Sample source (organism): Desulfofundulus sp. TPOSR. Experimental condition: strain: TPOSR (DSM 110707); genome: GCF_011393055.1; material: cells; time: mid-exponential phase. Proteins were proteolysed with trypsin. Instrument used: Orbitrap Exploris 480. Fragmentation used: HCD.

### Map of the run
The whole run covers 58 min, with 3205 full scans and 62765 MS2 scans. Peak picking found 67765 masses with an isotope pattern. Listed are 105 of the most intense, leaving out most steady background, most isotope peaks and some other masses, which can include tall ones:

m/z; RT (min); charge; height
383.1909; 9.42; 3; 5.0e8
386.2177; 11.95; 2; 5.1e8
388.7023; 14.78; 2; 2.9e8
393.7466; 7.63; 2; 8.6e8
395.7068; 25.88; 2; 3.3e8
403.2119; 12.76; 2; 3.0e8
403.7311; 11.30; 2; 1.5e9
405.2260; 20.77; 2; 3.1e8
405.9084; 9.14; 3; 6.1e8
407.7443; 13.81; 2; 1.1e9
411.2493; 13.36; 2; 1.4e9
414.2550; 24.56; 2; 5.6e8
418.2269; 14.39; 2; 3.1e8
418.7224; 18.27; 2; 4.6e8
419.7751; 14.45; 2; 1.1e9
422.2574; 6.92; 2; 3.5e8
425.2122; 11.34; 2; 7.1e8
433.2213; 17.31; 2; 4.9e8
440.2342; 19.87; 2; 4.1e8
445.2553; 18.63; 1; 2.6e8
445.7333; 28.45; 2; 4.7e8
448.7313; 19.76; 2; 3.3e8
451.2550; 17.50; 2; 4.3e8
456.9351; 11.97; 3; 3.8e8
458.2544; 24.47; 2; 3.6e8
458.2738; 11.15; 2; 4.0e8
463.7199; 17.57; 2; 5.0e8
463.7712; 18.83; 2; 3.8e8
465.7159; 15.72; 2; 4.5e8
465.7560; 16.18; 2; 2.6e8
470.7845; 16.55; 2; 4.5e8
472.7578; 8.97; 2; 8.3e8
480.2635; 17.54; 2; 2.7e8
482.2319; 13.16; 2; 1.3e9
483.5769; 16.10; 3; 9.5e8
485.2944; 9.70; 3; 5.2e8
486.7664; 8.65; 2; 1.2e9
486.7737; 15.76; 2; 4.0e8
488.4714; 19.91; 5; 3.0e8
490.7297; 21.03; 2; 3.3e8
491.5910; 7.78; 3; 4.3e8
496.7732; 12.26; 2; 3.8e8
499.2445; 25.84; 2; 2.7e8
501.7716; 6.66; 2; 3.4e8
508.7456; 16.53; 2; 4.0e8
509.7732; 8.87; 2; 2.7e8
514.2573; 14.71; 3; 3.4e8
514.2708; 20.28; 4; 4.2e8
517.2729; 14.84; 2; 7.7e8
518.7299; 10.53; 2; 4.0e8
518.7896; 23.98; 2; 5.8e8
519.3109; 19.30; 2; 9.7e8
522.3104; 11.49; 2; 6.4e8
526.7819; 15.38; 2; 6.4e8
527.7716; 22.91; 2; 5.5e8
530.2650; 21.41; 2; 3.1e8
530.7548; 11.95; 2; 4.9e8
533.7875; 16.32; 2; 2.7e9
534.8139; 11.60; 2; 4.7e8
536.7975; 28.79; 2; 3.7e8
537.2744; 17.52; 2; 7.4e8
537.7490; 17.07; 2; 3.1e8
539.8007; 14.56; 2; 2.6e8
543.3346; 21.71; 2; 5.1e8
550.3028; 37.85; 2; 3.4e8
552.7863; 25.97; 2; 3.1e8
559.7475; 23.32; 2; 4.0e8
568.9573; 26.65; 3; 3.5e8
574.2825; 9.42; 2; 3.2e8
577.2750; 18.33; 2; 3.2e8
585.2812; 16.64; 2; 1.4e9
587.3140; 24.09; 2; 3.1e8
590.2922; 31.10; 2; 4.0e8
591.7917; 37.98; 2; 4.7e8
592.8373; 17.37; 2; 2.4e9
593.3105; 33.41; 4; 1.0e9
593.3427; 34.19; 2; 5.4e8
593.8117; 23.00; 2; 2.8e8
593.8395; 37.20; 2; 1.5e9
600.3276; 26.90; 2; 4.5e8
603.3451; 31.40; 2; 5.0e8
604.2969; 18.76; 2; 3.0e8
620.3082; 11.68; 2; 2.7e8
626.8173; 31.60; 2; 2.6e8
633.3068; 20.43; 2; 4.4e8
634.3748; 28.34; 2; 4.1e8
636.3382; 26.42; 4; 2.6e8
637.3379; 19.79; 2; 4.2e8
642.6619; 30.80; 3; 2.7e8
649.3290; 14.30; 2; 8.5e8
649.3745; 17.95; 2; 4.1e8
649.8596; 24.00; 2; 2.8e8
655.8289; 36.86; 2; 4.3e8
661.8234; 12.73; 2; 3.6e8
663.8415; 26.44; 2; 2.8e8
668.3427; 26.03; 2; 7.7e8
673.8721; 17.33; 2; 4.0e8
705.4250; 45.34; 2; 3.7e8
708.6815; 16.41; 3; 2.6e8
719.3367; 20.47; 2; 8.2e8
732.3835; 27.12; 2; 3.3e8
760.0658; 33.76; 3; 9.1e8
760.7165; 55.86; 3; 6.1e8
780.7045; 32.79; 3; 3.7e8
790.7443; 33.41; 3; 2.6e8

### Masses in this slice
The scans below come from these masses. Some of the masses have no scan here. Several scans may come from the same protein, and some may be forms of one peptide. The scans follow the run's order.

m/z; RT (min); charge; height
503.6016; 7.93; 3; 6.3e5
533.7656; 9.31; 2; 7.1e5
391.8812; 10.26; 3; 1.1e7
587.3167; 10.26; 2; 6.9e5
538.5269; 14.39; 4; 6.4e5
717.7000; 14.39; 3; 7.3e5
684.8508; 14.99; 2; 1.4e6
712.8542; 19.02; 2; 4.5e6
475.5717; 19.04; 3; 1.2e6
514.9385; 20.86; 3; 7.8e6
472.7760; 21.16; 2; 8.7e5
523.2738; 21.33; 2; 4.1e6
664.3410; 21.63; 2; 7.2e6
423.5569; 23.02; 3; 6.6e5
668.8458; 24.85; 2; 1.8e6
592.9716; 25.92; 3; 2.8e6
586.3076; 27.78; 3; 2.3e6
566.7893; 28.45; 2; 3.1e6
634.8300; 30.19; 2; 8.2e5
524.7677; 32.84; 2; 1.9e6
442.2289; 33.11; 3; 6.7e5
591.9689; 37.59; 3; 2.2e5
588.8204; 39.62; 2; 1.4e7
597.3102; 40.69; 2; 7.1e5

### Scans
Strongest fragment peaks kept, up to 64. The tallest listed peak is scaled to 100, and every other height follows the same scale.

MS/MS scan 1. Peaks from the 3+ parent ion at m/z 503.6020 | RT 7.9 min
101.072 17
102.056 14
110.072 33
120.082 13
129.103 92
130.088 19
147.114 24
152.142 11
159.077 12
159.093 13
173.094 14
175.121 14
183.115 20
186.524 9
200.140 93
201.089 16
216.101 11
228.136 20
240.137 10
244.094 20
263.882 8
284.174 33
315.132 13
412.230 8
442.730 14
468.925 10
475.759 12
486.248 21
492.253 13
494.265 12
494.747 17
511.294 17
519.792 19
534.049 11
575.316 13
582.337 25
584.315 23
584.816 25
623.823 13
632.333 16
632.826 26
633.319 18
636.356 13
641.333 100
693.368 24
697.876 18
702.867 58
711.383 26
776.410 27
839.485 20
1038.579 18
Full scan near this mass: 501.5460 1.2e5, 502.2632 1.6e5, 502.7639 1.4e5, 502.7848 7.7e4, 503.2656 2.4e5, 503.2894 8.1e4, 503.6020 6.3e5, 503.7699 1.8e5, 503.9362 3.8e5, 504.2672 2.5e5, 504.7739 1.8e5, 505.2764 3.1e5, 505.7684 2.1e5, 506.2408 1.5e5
Proposed sequence: NLNEAQKEAVQHK 99%
From: ATP-dependent DNA helicase (SAMN02745219_02421, A0A1M6IUB1, Desulfofundulus thermosubterraneus)
Matched peaks:
y1	147.114
y2	284.174
y3	412.230
y4	511.294
y5	582.337
y6	711.383
y7	839.485
y9	1038.579
y9^2+	519.792
y10^2+	584.315
y11^2+	641.333
y12^2+	697.876
b2	228.136
y1-H2O	129.103
y1-NH3	130.088
y6-H2O	693.368
y8-NH3^2+	475.759
y10-H2O^2+	575.316
y11-H2O^2+	632.333
y11-NH3^2+	632.826
a2	200.140
int. EA-CO	173.094
int. EA	201.089
int. NE-CO	216.101
int. NE	244.094
int. NEA	315.132
imm. Q	101.072
imm. E	102.056
imm. H	110.072
y10^2+ M+1	584.816

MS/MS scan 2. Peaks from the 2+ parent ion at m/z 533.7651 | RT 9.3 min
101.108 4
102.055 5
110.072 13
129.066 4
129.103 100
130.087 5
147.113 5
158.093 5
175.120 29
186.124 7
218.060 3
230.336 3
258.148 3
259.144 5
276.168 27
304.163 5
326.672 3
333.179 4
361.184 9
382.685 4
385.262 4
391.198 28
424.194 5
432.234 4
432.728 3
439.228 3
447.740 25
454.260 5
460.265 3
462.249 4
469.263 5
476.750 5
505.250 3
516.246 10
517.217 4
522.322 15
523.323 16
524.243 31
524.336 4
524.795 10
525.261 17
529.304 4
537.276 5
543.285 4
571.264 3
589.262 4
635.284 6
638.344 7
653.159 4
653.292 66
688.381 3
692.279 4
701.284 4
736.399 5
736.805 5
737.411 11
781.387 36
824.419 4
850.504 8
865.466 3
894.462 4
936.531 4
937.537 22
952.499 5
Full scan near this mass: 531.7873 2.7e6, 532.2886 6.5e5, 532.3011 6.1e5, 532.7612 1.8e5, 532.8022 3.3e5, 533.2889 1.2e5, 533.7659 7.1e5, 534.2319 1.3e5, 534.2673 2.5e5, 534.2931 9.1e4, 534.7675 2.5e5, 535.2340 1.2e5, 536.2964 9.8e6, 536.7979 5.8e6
Proposed sequence: GDIKEYGER 99%
From: Cell division protein SepF (sepF, A0A1M6CFT1, Desulfofundulus thermosubterraneus)
Matched peaks:
y1	175.120
y2	304.163
y3	361.184
y4	524.243
y5	653.292
y6	781.387
y6^2+	391.198
y7	894.462
y7^2+	447.740
y8^2+	505.250
b5	543.285
y1-NH3	158.093
y5-H2O	635.284
y6-NH3^2+	382.685
y7-NH3^2+	439.228
a3	258.148
imm. K	101.108
imm. E	102.055

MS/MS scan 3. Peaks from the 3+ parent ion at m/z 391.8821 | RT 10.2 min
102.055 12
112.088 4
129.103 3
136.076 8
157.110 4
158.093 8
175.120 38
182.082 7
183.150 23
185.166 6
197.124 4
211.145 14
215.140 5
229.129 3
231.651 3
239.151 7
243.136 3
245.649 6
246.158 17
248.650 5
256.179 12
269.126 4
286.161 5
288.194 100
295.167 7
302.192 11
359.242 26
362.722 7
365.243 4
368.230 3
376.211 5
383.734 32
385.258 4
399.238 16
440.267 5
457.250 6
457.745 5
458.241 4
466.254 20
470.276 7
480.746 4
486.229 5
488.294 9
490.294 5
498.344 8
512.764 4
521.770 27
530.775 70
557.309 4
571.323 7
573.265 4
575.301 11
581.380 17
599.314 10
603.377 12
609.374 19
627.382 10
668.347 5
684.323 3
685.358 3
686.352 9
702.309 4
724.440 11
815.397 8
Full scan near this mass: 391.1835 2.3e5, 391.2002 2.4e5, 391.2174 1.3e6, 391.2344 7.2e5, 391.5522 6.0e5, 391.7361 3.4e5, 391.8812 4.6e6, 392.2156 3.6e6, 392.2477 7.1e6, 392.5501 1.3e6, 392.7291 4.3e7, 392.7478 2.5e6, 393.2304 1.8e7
Proposed sequence: LERAESELAR 99%
From: Cell division protein SepF (sepF, A0A1M6CFT1, Desulfofundulus thermosubterraneus)
Matched peaks:
y1	175.120
y2	246.158
y3	359.242
y8^2+	466.254
y9^2+	530.775
b2	243.136
b3	399.238
b4	470.276
b5	599.314
b6	686.352
b7	815.397
y1-H2O	157.110
y1-NH3	158.093
y2-NH3	229.129
y5-H2O	557.309
y8-H2O^2+	457.250
y8-NH3^2+	457.745
y9-H2O^2+	521.770
a2	215.140
a5	571.323
imm. E	102.055
imm. R-NH3	112.088

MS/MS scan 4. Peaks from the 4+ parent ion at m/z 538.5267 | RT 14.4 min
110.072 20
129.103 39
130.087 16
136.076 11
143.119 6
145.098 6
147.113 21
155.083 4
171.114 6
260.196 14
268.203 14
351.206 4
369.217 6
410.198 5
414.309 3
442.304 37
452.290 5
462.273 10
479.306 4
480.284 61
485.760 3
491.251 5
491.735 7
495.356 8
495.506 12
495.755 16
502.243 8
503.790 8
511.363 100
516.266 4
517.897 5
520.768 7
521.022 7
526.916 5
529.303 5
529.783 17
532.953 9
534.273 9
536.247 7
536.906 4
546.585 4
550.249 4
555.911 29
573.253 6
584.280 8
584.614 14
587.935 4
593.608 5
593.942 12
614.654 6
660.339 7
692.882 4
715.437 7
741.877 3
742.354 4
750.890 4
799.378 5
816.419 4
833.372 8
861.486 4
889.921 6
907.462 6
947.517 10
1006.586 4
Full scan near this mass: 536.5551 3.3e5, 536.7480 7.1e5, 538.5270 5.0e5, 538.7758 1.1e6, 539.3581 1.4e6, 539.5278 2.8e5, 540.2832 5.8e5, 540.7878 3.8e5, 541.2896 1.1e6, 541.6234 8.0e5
Proposed sequence: ATHDRTHYYPGHDNLLIK 99%
From: NADPH-dependent 2,4-dienoyl-CoA reductase, sulfur reductase (SAMN02745219_01747, A0A1M6GIJ0, Desulfofundulus thermosubterraneus)
Matched peaks:
y1	147.113
y2	260.196
y6	715.437
y9	1006.586
y9^2+	503.790
y15^3+	614.654
y16^3+	660.339
y16^4+	495.506
y17^4+	520.768
b7^2+	410.198
b8^2+	491.735
b9^2+	573.253
b13^3+	517.897
b14^2+	833.372
b14^3+	555.911
b15^2+	889.921
b15^3+	593.608
y1-H2O	129.103
y1-NH3	130.087
b2-H2O	155.083
a2	145.098
prec-NH3^4+	534.273
imm. H	110.072
imm. Y	136.076
y16^4+ M+1	495.755
y17^4+ M+1	521.022

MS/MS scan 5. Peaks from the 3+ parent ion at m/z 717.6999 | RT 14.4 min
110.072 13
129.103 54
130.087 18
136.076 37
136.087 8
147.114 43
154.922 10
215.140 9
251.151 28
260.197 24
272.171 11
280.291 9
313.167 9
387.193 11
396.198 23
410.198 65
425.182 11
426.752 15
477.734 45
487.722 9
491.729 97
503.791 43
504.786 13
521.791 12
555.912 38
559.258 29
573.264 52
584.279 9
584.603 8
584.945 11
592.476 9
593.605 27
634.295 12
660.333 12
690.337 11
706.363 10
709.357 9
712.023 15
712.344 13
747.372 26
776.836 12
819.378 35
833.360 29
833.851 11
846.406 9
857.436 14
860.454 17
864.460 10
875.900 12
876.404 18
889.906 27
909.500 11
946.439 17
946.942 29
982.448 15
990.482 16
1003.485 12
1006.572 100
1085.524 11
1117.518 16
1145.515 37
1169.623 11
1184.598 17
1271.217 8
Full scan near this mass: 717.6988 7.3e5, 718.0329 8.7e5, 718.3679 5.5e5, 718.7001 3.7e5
Same neutral mass as scan 4, at another charge and at about the same time. Shared peaks include scan 4's b9^2+, b14^2+, b15^2+, y1, y2, y9, y9^2+ and y16^3+.
Proposed sequence: ATHDRTHYYPGHDNLLIK 99%
From: NADPH-dependent 2,4-dienoyl-CoA reductase, sulfur reductase (SAMN02745219_01747, A0A1M6GIJ0, Desulfofundulus thermosubterraneus)
Matched peaks:
y1	147.114
y2	260.197
y7^2+	426.752
y8	909.500
y9	1006.572
y9^2+	503.791
y10	1169.623
y16^3+	660.333
b4	425.182
b7	819.378
b7^2+	410.198
b8	982.448
b8^2+	491.729
b9	1145.515
b9^2+	573.264
b14^2+	833.360
b15^2+	889.906
b16^2+	946.439
y1-H2O	129.103
y1-NH3	130.087
a9	1117.518
prec-NH3^3+	712.023
int. PGHDNL	634.295
imm. H	110.072
imm. Y	136.076
b16^2+ M+1	946.942

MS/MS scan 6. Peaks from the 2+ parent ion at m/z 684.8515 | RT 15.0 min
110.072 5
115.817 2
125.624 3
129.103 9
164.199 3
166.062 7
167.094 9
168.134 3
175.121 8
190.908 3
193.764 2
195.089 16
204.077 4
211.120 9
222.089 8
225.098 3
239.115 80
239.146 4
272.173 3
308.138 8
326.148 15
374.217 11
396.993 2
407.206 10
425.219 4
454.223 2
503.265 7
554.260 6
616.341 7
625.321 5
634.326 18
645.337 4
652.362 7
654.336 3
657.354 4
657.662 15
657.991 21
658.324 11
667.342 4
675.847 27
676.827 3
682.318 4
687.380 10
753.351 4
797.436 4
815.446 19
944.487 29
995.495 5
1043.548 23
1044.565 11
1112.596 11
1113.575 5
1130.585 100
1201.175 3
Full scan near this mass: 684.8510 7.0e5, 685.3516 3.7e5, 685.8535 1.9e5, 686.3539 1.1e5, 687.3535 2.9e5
Proposed sequence: THSVEQALEAQR 99%
From: Thiamine-phosphate synthase (thiE, A0A1M6JLT5, Desulfofundulus thermosubterraneus)
Matched peaks:
y1	175.121
y3	374.217
y4	503.265
y5	616.341
y6	687.380
y7	815.446
y8	944.487
y9	1043.548
y10	1130.585
y11^2+	634.326
b2	239.115
b3	326.148
b4	425.219
b5	554.260
b6	682.318
b7	753.351
b9	995.495
y7-H2O	797.436
y10-NH3	1113.575
y11-H2O^2+	625.321
b3-H2O	308.138
b4-H2O	407.206
a2	211.120
prec-H2O^2+	675.847
int. HS	225.098
imm. H	110.072

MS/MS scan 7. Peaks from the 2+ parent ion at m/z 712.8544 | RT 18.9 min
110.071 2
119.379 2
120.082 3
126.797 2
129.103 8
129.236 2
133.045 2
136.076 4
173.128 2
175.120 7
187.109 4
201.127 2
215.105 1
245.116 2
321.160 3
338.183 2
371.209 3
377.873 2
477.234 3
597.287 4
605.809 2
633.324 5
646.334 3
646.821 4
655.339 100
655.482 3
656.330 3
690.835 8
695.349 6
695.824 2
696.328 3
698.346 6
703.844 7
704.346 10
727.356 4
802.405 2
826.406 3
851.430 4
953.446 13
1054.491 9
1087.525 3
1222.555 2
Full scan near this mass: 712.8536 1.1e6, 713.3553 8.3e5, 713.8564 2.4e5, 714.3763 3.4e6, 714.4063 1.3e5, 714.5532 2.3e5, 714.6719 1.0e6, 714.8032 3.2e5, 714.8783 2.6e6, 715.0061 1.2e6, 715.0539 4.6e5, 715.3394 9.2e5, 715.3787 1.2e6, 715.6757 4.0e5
Proposed sequence: DVRTPEQFNYR 99%
From: NADPH-dependent 2,4-dienoyl-CoA reductase, sulfur reductase (SAMN02745219_01747, A0A1M6GIJ0, Desulfofundulus thermosubterraneus)
Matched peaks:
y1	175.120
y2	338.183
y5	727.356
y7	953.446
y7^2+	477.234
y8	1054.491
y9^2+	605.809
y10^2+	655.339
b2	215.105
b3	371.209
b6	698.346
b7	826.406
b9	1087.525
y2-NH3	321.160
y9-NH3^2+	597.287
y10-H2O^2+	646.334
y10-NH3^2+	646.821
a2	187.109
prec-H2O^2+	703.844
prec-NH3^2+	704.346
imm. F	120.082
imm. Y	136.076

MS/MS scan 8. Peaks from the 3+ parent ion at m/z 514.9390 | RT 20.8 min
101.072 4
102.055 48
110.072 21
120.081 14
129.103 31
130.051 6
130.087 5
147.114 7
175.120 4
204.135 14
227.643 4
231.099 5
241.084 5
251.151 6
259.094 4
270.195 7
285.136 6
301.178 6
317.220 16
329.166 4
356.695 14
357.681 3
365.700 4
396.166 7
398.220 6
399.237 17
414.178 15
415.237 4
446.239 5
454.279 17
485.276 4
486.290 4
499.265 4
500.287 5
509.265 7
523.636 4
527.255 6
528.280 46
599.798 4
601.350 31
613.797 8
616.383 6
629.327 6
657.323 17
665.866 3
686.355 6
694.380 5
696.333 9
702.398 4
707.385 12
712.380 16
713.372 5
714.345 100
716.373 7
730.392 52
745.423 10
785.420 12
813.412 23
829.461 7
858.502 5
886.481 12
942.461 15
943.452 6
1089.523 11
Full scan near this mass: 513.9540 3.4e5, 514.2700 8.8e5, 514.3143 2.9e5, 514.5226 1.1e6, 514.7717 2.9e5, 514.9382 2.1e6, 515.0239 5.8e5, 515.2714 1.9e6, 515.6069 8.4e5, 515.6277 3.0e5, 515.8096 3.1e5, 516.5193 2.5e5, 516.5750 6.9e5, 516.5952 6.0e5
Proposed sequence: RLEEEGVEFHLGK 99%
From: NADPH-dependent 2,4-dienoyl-CoA reductase, sulfur reductase (SAMN02745219_01747, A0A1M6GIJ0, Desulfofundulus thermosubterraneus)
Matched peaks:
y1	147.114
y2	204.135
y3	317.220
y4	454.279
y4^2+	227.643
y5	601.350
y5^2+	301.178
y6	730.392
y6^2+	365.700
y7	829.461
y7^2+	415.237
y8	886.481
b2	270.195
b3	399.237
b4	528.280
b5	657.323
b5^2+	329.166
b6	714.345
b7	813.412
b8	942.461
b9	1089.523
b10^2+	613.797
y1-H2O	129.103
y1-NH3	130.087
y6-H2O	712.380
y6-NH3	713.372
y6-H2O^2+	356.695
y9-H2O^2+	499.265
b6-H2O	696.333
a4	500.287
a5	629.327
a6	686.355
a7	785.420
prec-NH3^3+	509.265
int. EE-CO	231.099
int. EE-H2O	241.084
int. HL	251.151
int. EE	259.094
int. FH	285.136
int. EFH-H2O	396.166
int. FHL	398.220
int. EFH	414.178
imm. E	102.055
imm. H	110.072
imm. F	120.081

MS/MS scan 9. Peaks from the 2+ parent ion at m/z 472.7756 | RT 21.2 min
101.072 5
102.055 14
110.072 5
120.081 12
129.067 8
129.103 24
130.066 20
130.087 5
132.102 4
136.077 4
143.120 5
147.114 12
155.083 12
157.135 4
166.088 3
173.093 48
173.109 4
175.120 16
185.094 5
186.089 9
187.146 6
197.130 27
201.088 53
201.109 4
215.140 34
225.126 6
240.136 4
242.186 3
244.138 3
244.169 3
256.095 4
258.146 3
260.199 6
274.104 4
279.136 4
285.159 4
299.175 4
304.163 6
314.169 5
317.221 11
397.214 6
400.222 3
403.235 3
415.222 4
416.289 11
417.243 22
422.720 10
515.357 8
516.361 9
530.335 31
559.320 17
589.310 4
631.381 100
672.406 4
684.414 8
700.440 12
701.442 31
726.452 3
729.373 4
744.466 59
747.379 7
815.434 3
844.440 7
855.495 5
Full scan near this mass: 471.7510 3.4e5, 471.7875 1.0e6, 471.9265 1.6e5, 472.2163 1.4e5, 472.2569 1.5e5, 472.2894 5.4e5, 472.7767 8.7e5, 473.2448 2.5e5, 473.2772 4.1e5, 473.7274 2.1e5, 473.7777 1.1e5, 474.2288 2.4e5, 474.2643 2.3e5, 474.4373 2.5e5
Proposed sequence: AEITIIER 99%
From: NADPH-dependent 2,4-dienoyl-CoA reductase, sulfur reductase (SAMN02745219_01747, A0A1M6GIJ0, Desulfofundulus thermosubterraneus)
Matched peaks:
y1	175.120
y2	304.163
y3	417.243
y4	530.335
y5	631.381
y6	744.466
b2	201.088
b3	314.169
b4	415.222
y3-NH3	400.222
y6-H2O	726.452
y7-H2O	855.495
b4-H2O	397.214
a2	173.093
int. IT-CO	187.146
int. IT-H2O	197.130
int. IT	215.140
imm. E	102.055

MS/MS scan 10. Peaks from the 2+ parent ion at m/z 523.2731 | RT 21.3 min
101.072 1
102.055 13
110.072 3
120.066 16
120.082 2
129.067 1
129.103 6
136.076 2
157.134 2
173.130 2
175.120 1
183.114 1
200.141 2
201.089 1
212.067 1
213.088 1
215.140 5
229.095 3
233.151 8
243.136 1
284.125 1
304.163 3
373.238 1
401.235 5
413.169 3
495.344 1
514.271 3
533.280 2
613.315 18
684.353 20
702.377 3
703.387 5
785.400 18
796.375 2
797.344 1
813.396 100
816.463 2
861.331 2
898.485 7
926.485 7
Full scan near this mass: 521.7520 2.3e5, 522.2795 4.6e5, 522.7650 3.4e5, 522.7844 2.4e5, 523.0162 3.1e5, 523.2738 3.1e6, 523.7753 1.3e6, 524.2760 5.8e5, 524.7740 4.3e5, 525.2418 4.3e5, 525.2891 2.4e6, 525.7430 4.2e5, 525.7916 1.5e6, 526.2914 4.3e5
Proposed sequence: RLMPDAEIT 99%
From: NADPH-dependent 2,4-dienoyl-CoA reductase, sulfur reductase (SAMN02745219_01747, A0A1M6GIJ0, Desulfofundulus thermosubterraneus)
Matched peaks:
y1	120.066
y2	233.151
b3	401.235
b5	613.315
b6	684.353
b7	813.396
b8	926.485
y1-H2O	102.055
y2-H2O	215.140
b7-NH3	796.375
a3	373.238
a7	785.400
a8	898.485
prec-H2O^2+	514.271
int. AE	201.089
int. PD	213.088
int. EI	243.136
int. PDA	284.125
int. PDAE	413.169

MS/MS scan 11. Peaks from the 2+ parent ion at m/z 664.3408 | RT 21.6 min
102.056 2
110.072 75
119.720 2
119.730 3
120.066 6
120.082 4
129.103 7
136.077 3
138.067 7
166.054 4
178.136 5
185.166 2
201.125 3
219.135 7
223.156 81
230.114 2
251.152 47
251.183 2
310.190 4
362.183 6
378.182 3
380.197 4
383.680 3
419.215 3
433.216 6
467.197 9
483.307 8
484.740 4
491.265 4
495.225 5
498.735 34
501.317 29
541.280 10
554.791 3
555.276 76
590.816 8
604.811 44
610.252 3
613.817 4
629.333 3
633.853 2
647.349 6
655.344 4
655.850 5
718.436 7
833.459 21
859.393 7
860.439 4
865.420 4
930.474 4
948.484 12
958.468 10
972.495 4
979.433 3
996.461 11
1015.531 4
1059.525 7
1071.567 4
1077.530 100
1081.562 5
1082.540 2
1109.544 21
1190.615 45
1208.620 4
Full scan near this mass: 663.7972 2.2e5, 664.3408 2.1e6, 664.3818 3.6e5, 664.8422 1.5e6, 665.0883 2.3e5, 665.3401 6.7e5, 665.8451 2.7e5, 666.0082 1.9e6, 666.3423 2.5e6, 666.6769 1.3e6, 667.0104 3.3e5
Proposed sequence: HIEDDRVMLVT 99%
From: NADPH-dependent 2,4-dienoyl-CoA reductase, sulfur reductase (SAMN02745219_01747, A0A1M6GIJ0, Desulfofundulus thermosubterraneus)
Matched peaks:
y1	120.066
y2	219.135
y6	718.436
y7	833.459
y8	948.484
y9	1077.530
y10	1190.615
b2	251.152
b3	380.197
b4	495.225
b5	610.252
b6^2+	383.680
b7	865.420
b7^2+	433.216
b8	996.461
b8^2+	498.735
b9	1109.544
b9^2+	555.276
b10	1208.620
b10^2+	604.811
y1-H2O	102.056
y2-H2O	201.125
y8-H2O	930.474
y9-H2O	1059.525
b3-H2O	362.183
b8-NH3	979.433
a2	223.156
prec-H2O^2+	655.344
imm. H	110.072
prec-H2O^2+ M+1	655.850

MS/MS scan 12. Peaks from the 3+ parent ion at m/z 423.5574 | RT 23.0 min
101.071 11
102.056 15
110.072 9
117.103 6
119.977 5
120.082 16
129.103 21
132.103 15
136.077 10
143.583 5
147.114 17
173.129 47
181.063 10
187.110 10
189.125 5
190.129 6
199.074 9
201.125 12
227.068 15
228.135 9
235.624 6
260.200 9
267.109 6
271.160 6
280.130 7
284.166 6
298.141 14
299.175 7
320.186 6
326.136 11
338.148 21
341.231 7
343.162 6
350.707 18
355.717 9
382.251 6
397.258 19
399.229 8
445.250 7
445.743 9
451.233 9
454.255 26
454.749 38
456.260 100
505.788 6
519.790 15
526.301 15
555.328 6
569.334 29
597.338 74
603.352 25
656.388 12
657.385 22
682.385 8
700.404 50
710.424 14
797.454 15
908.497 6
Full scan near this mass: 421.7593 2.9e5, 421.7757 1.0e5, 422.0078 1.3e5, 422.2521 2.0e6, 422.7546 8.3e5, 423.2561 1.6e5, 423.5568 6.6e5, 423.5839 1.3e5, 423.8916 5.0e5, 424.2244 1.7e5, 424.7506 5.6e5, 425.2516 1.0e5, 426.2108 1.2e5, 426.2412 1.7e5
Proposed sequence: EDVQSIAEHLK 99%
From: Cell division protein SepF (sepF, A0A1M6CFT1, Desulfofundulus thermosubterraneus)
Matched peaks:
y1	147.114
y2	260.200
y3	397.258
y4	526.301
y5	597.338
y5^2+	299.175
y6	710.424
y6^2+	355.717
y7	797.454
y7^2+	399.229
y1-H2O	129.103
y8-NH3	908.497
y8-H2O^2+	454.255
y8-NH3^2+	454.749
b2-H2O	227.068
b3-H2O	326.136
a1	102.056
int. AEH	338.148
int. DVQ	343.162
int. IAEH	451.233
imm. Q	101.071
imm. H	110.072

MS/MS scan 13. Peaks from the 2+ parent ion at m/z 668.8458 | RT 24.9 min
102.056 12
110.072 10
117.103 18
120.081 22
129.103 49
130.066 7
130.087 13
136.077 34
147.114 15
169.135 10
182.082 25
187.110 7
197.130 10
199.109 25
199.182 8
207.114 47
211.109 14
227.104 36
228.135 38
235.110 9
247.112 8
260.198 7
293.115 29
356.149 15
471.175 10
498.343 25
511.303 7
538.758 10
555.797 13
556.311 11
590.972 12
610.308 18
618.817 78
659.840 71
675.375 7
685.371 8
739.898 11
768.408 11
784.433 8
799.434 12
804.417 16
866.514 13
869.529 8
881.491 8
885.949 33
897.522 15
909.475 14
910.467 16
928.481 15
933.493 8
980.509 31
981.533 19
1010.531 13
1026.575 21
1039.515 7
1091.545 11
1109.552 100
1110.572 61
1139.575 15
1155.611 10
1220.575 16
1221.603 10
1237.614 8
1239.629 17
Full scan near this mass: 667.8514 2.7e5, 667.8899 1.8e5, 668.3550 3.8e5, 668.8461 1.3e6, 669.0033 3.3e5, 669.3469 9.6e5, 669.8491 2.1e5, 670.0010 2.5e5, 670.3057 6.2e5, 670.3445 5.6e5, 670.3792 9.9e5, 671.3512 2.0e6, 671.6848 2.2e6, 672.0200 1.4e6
Proposed sequence: VQEATRVLEEY 99%
From: Thiamine-phosphate synthase (thiE, A0A1M6JLT5, Desulfofundulus thermosubterraneus)
Matched peaks:
y1	182.082
y7	909.475
y8	980.509
y9	1109.552
y10	1237.614
b2	228.135
b6	685.371
b7	784.433
b8	897.522
b9	1026.575
b10	1155.611
y2-H2O	293.115
y9-H2O	1091.545
y10-NH3	1220.575
y10-H2O^2+	610.308
b2-NH3	211.109
a8	869.529
prec-H2O^2+	659.840
imm. E	102.056
imm. Y	136.077

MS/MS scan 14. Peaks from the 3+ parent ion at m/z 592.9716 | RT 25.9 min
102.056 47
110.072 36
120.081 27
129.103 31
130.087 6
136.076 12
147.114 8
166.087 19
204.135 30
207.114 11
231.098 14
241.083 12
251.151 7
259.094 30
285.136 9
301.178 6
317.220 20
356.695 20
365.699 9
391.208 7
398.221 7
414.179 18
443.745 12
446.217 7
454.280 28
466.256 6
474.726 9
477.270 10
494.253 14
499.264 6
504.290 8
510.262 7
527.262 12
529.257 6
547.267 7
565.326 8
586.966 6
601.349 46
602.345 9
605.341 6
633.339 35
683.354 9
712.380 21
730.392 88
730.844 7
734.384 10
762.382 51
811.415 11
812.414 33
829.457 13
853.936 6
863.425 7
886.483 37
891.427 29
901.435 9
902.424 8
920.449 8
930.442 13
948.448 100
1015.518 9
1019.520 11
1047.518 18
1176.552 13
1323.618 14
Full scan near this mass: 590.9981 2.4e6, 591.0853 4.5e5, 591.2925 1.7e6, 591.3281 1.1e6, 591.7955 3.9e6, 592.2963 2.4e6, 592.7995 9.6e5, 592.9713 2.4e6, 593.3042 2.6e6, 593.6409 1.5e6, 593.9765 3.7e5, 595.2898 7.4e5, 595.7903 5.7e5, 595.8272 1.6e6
Compared with scan 8, the neutral mass is about 234.10 Da heavier. Recurring here: that scan's y3, y4, y5, y5^2+, y6, y6^2+, y7 and y8. Shifted by that mass, divided by the ion's charge: that scan's b2 to 504.290 (b4 here), b3 to 633.339 (b5 here), b4 to 762.382 (b6 here), b5 to 891.427 (b7 here), b5^2+ to 446.217 (b7^2+ here).
Proposed sequence: AYRLEEEGVEFHLGK 99%
From: NADPH-dependent 2,4-dienoyl-CoA reductase, sulfur reductase (SAMN02745219_01747, A0A1M6GIJ0, Desulfofundulus thermosubterraneus)
Matched peaks:
y1	147.114
y2	204.135
y3	317.220
y4	454.280
y5	601.349
y5^2+	301.178
y6	730.392
y6^2+	365.699
y7	829.457
y8	886.483
y8^2+	443.745
y9	1015.518
b3	391.208
b4	504.290
b5	633.339
b6	762.382
b7	891.427
b7^2+	446.217
b8	948.448
b8^2+	474.726
b9	1047.518
b10	1176.552
b11	1323.618
b12^2+	730.844
y1-H2O	129.103
y1-NH3	130.087
y6-H2O	712.380
y6-H2O^2+	356.695
y9-H2O^2+	499.264
b8-H2O	930.442
a2	207.114
a5	605.341
a6	734.384
a7	863.425
a8	920.449
a9	1019.520
prec-H2O^3+	586.966
int. EE-CO	231.098
int. EE-H2O	241.083
int. HL	251.151
int. EE	259.094
int. FH	285.136
int. FHL	398.221
int. EFH	414.179
int. EFHL	527.262
imm. E	102.056
imm. H	110.072
imm. F	120.081
imm. Y	136.076

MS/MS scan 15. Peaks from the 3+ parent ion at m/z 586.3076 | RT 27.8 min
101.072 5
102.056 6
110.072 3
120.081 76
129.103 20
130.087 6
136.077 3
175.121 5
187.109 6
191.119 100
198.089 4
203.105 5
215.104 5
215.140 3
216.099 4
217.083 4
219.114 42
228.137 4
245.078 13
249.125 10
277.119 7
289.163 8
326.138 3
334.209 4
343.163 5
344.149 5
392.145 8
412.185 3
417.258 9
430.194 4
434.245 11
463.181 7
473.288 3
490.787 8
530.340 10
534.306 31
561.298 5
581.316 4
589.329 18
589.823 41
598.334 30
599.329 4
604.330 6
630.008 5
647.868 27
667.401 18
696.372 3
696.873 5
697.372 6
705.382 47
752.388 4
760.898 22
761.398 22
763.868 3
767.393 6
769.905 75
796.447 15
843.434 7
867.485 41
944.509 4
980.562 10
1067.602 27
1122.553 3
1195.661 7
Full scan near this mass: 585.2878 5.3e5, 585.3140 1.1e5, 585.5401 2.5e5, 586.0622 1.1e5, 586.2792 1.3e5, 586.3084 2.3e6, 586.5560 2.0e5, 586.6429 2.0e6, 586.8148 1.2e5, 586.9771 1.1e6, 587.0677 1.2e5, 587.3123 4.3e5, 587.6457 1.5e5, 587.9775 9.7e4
Proposed sequence: AFEDVQSIAEHLKNR 99%
From: Cell division protein SepF (sepF, A0A1M6CFT1, Desulfofundulus thermosubterraneus)
Matched peaks:
y1	175.121
y2	289.163
y3	417.258
y4	530.340
y5	667.401
y5^2+	334.209
y6	796.447
y7	867.485
y7^2+	434.245
y8	980.562
y8^2+	490.787
y9	1067.602
y9^2+	534.306
y10	1195.661
y10^2+	598.334
y11^2+	647.868
y12^2+	705.382
y13^2+	769.905
y14^2+	843.434
b2	219.114
b4	463.181
y10-H2O^2+	589.329
y10-NH3^2+	589.823
y12-H2O^2+	696.372
y12-NH3^2+	696.873
y13-H2O^2+	760.898
y13-NH3^2+	761.398
a2	191.119
int. DV-CO	187.109
int. QS-H2O	198.089
int. DV	215.104
int. QS	216.099
int. ED-CO	217.083
int. VQ	228.137
int. ED	245.078
int. FE-CO	249.125
int. FE	277.119
int. EDV-H2O	326.138
int. DVQ	343.163
int. EDV	344.149
int. FED	392.145
int. DVQS	430.194
imm. Q	101.072
imm. E	102.056
imm. H	110.072
imm. F	120.081
y12-NH3^2+ M+1	697.372

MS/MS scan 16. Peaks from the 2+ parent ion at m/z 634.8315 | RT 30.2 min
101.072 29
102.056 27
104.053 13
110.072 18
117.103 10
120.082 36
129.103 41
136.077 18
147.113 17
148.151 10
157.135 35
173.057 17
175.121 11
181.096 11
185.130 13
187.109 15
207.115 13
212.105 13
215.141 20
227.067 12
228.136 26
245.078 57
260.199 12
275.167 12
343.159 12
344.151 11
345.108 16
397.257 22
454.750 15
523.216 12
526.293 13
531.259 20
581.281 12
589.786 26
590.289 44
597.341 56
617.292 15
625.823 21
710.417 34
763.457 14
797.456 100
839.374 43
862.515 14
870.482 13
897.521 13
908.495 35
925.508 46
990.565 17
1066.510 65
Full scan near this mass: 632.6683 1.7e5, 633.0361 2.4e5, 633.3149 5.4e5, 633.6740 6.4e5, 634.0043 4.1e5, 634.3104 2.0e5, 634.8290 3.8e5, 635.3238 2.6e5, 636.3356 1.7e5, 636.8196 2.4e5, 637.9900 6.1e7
Same neutral mass as scan 12, at another charge, but 7 min later. Shared peaks include scan 12's y1, y2, y3, y4, y5, y6 and y7.
Proposed sequence: EDVQSIAEHLK 99%
From: Cell division protein SepF (sepF, A0A1M6CFT1, Desulfofundulus thermosubterraneus)
Matched peaks:
y1	147.113
y2	260.199
y3	397.257
y4	526.293
y5	597.341
y6	710.417
y7	797.456
y8	925.508
b2	245.078
b3	344.151
y1-H2O	129.103
y8-NH3	908.495
y8-NH3^2+	454.750
b2-H2O	227.067
a1	102.056
prec-H2O^2+	625.823
int. IA-CO	157.135
int. IA	185.130
int. VQ	228.136
imm. Q	101.072
imm. H	110.072

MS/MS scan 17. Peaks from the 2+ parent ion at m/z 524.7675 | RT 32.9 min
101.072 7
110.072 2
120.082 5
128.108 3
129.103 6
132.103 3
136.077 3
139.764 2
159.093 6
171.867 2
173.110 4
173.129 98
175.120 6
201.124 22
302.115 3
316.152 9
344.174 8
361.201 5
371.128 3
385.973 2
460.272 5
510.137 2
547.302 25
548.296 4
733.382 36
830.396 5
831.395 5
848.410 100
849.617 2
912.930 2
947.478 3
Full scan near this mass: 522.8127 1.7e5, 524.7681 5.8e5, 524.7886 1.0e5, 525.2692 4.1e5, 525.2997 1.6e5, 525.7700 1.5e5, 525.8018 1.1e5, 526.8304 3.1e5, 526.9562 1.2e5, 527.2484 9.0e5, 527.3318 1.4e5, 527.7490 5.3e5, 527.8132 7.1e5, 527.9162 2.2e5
Proposed sequence: TVDWSVWR 99%
From: Probable membrane transporter protein (SAMN02745219_00280, A0A1M6B285, Desulfofundulus thermosubterraneus)
Matched peaks:
y1	175.120
y2	361.201
y3	460.272
y4	547.302
y5	733.382
y6	848.410
y7	947.478
b2	201.124
b3	316.152
y2-NH3	344.174
y6-H2O	830.396
a2	173.129
int. DW	302.115
imm. W	159.093
y6-H2O M+1	831.395

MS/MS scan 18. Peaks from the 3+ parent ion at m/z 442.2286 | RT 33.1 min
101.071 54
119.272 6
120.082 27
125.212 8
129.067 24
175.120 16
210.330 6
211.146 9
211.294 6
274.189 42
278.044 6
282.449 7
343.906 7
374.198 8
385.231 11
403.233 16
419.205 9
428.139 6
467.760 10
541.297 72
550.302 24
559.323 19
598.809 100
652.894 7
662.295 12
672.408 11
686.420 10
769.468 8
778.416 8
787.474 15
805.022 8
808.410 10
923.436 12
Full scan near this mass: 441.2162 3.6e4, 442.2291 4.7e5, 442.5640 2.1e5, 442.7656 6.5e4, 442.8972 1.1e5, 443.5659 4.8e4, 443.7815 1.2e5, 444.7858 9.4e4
Proposed sequence: GADFRDIFEVR 99%
From: Glycogen debranching enzyme (Alpha-1,6-glucosidase) (SAMN02745219_02885, A0A1M6KH31, Desulfofundulus thermosubterraneus)
Matched peaks:
y1	175.120
y2	274.189
y3	403.233
y4	550.302
y6	778.416
y7^2+	467.760
y8^2+	541.297
y9^2+	598.809
b2	129.067
b6	662.295
a2	101.071
int. DFR	419.205
imm. F	120.082

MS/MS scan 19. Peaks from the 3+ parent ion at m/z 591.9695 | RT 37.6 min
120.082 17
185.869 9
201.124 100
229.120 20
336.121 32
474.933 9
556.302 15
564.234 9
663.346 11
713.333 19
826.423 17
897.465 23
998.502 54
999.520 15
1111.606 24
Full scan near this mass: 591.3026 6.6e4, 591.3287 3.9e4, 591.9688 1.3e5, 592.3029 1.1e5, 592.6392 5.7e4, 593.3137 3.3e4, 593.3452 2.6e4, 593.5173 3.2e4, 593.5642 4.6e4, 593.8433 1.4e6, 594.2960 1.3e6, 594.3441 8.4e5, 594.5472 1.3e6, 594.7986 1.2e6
Proposed sequence: DLGYDVITAINATHDR 99%
From: NADPH-dependent 2,4-dienoyl-CoA reductase, sulfur reductase (SAMN02745219_01747, A0A1M6GIJ0, Desulfofundulus thermosubterraneus)
Matched peaks:
y6	713.333
y7	826.423
y8	897.465
y9	998.502
y10	1111.606
y10^2+	556.302
y12^2+	663.346
b2	229.120
b5	564.234
a2	201.124
int. GYD	336.121

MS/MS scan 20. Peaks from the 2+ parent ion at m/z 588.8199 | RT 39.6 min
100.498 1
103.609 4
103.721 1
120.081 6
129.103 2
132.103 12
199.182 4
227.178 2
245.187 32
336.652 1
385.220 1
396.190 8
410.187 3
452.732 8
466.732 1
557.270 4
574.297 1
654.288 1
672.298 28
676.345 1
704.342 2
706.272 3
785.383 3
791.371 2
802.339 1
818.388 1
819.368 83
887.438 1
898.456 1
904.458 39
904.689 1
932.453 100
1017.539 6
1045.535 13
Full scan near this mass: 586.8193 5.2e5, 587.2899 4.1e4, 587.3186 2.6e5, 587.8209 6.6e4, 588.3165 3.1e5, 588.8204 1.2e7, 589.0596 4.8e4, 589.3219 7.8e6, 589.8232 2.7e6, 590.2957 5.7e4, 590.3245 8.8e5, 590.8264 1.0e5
Proposed sequence: LDRGDDFILL 99%
From: NADPH-dependent 2,4-dienoyl-CoA reductase, sulfur reductase (SAMN02745219_01747, A0A1M6GIJ0, Desulfofundulus thermosubterraneus)
Matched peaks:
y1	132.103
y2	245.187
b3	385.220
b5	557.270
b6	672.298
b6^2+	336.652
b7	819.368
b7^2+	410.187
b8	932.453
b8^2+	466.732
b9	1045.535
y2-H2O	227.178
b6-H2O	654.288
b7-NH3	802.339
a7	791.371
a8	904.458
a9	1017.539
imm. F	120.081

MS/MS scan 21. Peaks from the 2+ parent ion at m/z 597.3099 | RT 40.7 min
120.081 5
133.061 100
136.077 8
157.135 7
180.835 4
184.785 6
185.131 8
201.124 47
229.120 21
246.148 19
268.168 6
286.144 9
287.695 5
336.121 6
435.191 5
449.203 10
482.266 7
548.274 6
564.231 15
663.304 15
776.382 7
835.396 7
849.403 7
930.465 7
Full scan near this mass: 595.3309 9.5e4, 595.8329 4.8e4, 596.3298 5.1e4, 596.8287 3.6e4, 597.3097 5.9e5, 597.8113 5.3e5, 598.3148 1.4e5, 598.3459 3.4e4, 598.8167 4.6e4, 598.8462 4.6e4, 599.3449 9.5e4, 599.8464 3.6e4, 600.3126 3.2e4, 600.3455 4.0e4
Compared with scan 19, this peptide measures about 580.28 Da lighter. Shared peaks include that scan's b2 and b5. Moved by the same mass: that scan's y7 to 246.148 (y2 here).
Proposed sequence: DLGYDVITAIN 99%
From: NADPH-dependent 2,4-dienoyl-CoA reductase, sulfur reductase (SAMN02745219_01747, A0A1M6GIJ0, Desulfofundulus thermosubterraneus)
Matched peaks:
y1	133.061
y2	246.148
b2	229.120
b3	286.144
b4	449.203
b5	564.231
b6	663.304
b7	776.382
b9-H2O	930.465
a2	201.124
int. AI-CO	157.135
int. AI	185.131
int. GYD	336.121
int. GYDV	435.191
imm. Y	136.077

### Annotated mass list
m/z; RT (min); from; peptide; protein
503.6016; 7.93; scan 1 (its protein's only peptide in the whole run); NLNEAQKEAVQHK; ATP-dependent DNA helicase (A0A1M6IUB1) (rests on one peptide)
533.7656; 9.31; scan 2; GDIKEYGER; sepF
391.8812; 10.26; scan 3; LERAESELAR; sepF
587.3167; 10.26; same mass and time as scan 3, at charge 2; LERAESELAR; sepF
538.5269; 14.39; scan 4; ATHDRTHYYPGHDNLLIK; NADPH-dependent 2,4-dienoyl-CoA reductase, sulfur reductase (A0A1M6GIJ0)
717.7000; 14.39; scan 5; ATHDRTHYYPGHDNLLIK; NADPH-dependent 2,4-dienoyl-CoA reductase, sulfur reductase (A0A1M6GIJ0)
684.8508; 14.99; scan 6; THSVEQALEAQR; thiE
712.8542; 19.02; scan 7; DVRTPEQFNYR; NADPH-dependent 2,4-dienoyl-CoA reductase, sulfur reductase (A0A1M6GIJ0)
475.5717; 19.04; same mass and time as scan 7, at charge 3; DVRTPEQFNYR; NADPH-dependent 2,4-dienoyl-CoA reductase, sulfur reductase (A0A1M6GIJ0)
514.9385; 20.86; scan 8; RLEEEGVEFHLGK; NADPH-dependent 2,4-dienoyl-CoA reductase, sulfur reductase (A0A1M6GIJ0)
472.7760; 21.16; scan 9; AEITIIER; NADPH-dependent 2,4-dienoyl-CoA reductase, sulfur reductase (A0A1M6GIJ0)
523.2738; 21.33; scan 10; RLMPDAEIT; NADPH-dependent 2,4-dienoyl-CoA reductase, sulfur reductase (A0A1M6GIJ0)
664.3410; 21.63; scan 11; HIEDDRVMLVT; NADPH-dependent 2,4-dienoyl-CoA reductase, sulfur reductase (A0A1M6GIJ0)
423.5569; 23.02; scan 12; EDVQSIAEHLK; sepF
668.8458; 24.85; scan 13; VQEATRVLEEY; thiE
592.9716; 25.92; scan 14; AYRLEEEGVEFHLGK; NADPH-dependent 2,4-dienoyl-CoA reductase, sulfur reductase (A0A1M6GIJ0)
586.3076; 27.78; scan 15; AFEDVQSIAEHLKNR; sepF
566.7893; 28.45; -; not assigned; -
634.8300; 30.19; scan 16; EDVQSIAEHLK; sepF
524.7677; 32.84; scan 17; TVDWSVWR; Probable membrane transporter protein (A0A1M6B285)
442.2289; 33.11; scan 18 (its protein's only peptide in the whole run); GADFRDIFEVR; Glycogen debranching enzyme (Alpha-1,6-glucosidase) (A0A1M6KH31) (rests on one peptide)
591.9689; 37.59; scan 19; DLGYDVITAINATHDR; NADPH-dependent 2,4-dienoyl-CoA reductase, sulfur reductase (A0A1M6GIJ0)
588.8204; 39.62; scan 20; LDRGDDFILL; NADPH-dependent 2,4-dienoyl-CoA reductase, sulfur reductase (A0A1M6GIJ0)
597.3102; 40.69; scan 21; DLGYDVITAIN; NADPH-dependent 2,4-dienoyl-CoA reductase, sulfur reductase (A0A1M6GIJ0)

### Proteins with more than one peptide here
- Scans 2, 3, 12, 15 and 16: 4 peptides of Cell division protein SepF (sepF, A0A1M6CFT1, Desulfofundulus thermosubterraneus). These scans cover residues 61-75, 82-91 and 127-135 of its 143 residues.
- Scans 4, 5, 7, 8, 9, 10, 11, 14, 19, 20 and 21: 10 peptides of NADPH-dependent 2,4-dienoyl-CoA reductase, sulfur reductase (SAMN02745219_01747, A0A1M6GIJ0, Desulfofundulus thermosubterraneus). These scans cover residues 22-34, 204-218, 357-385 and 471-502 of its 559 residues.
- Scans 6 and 13: 2 peptides of Thiamine-phosphate synthase (thiE, A0A1M6JLT5, Desulfofundulus thermosubterraneus). These scans cover residues 155-165 and 317-328 of its 421 residues.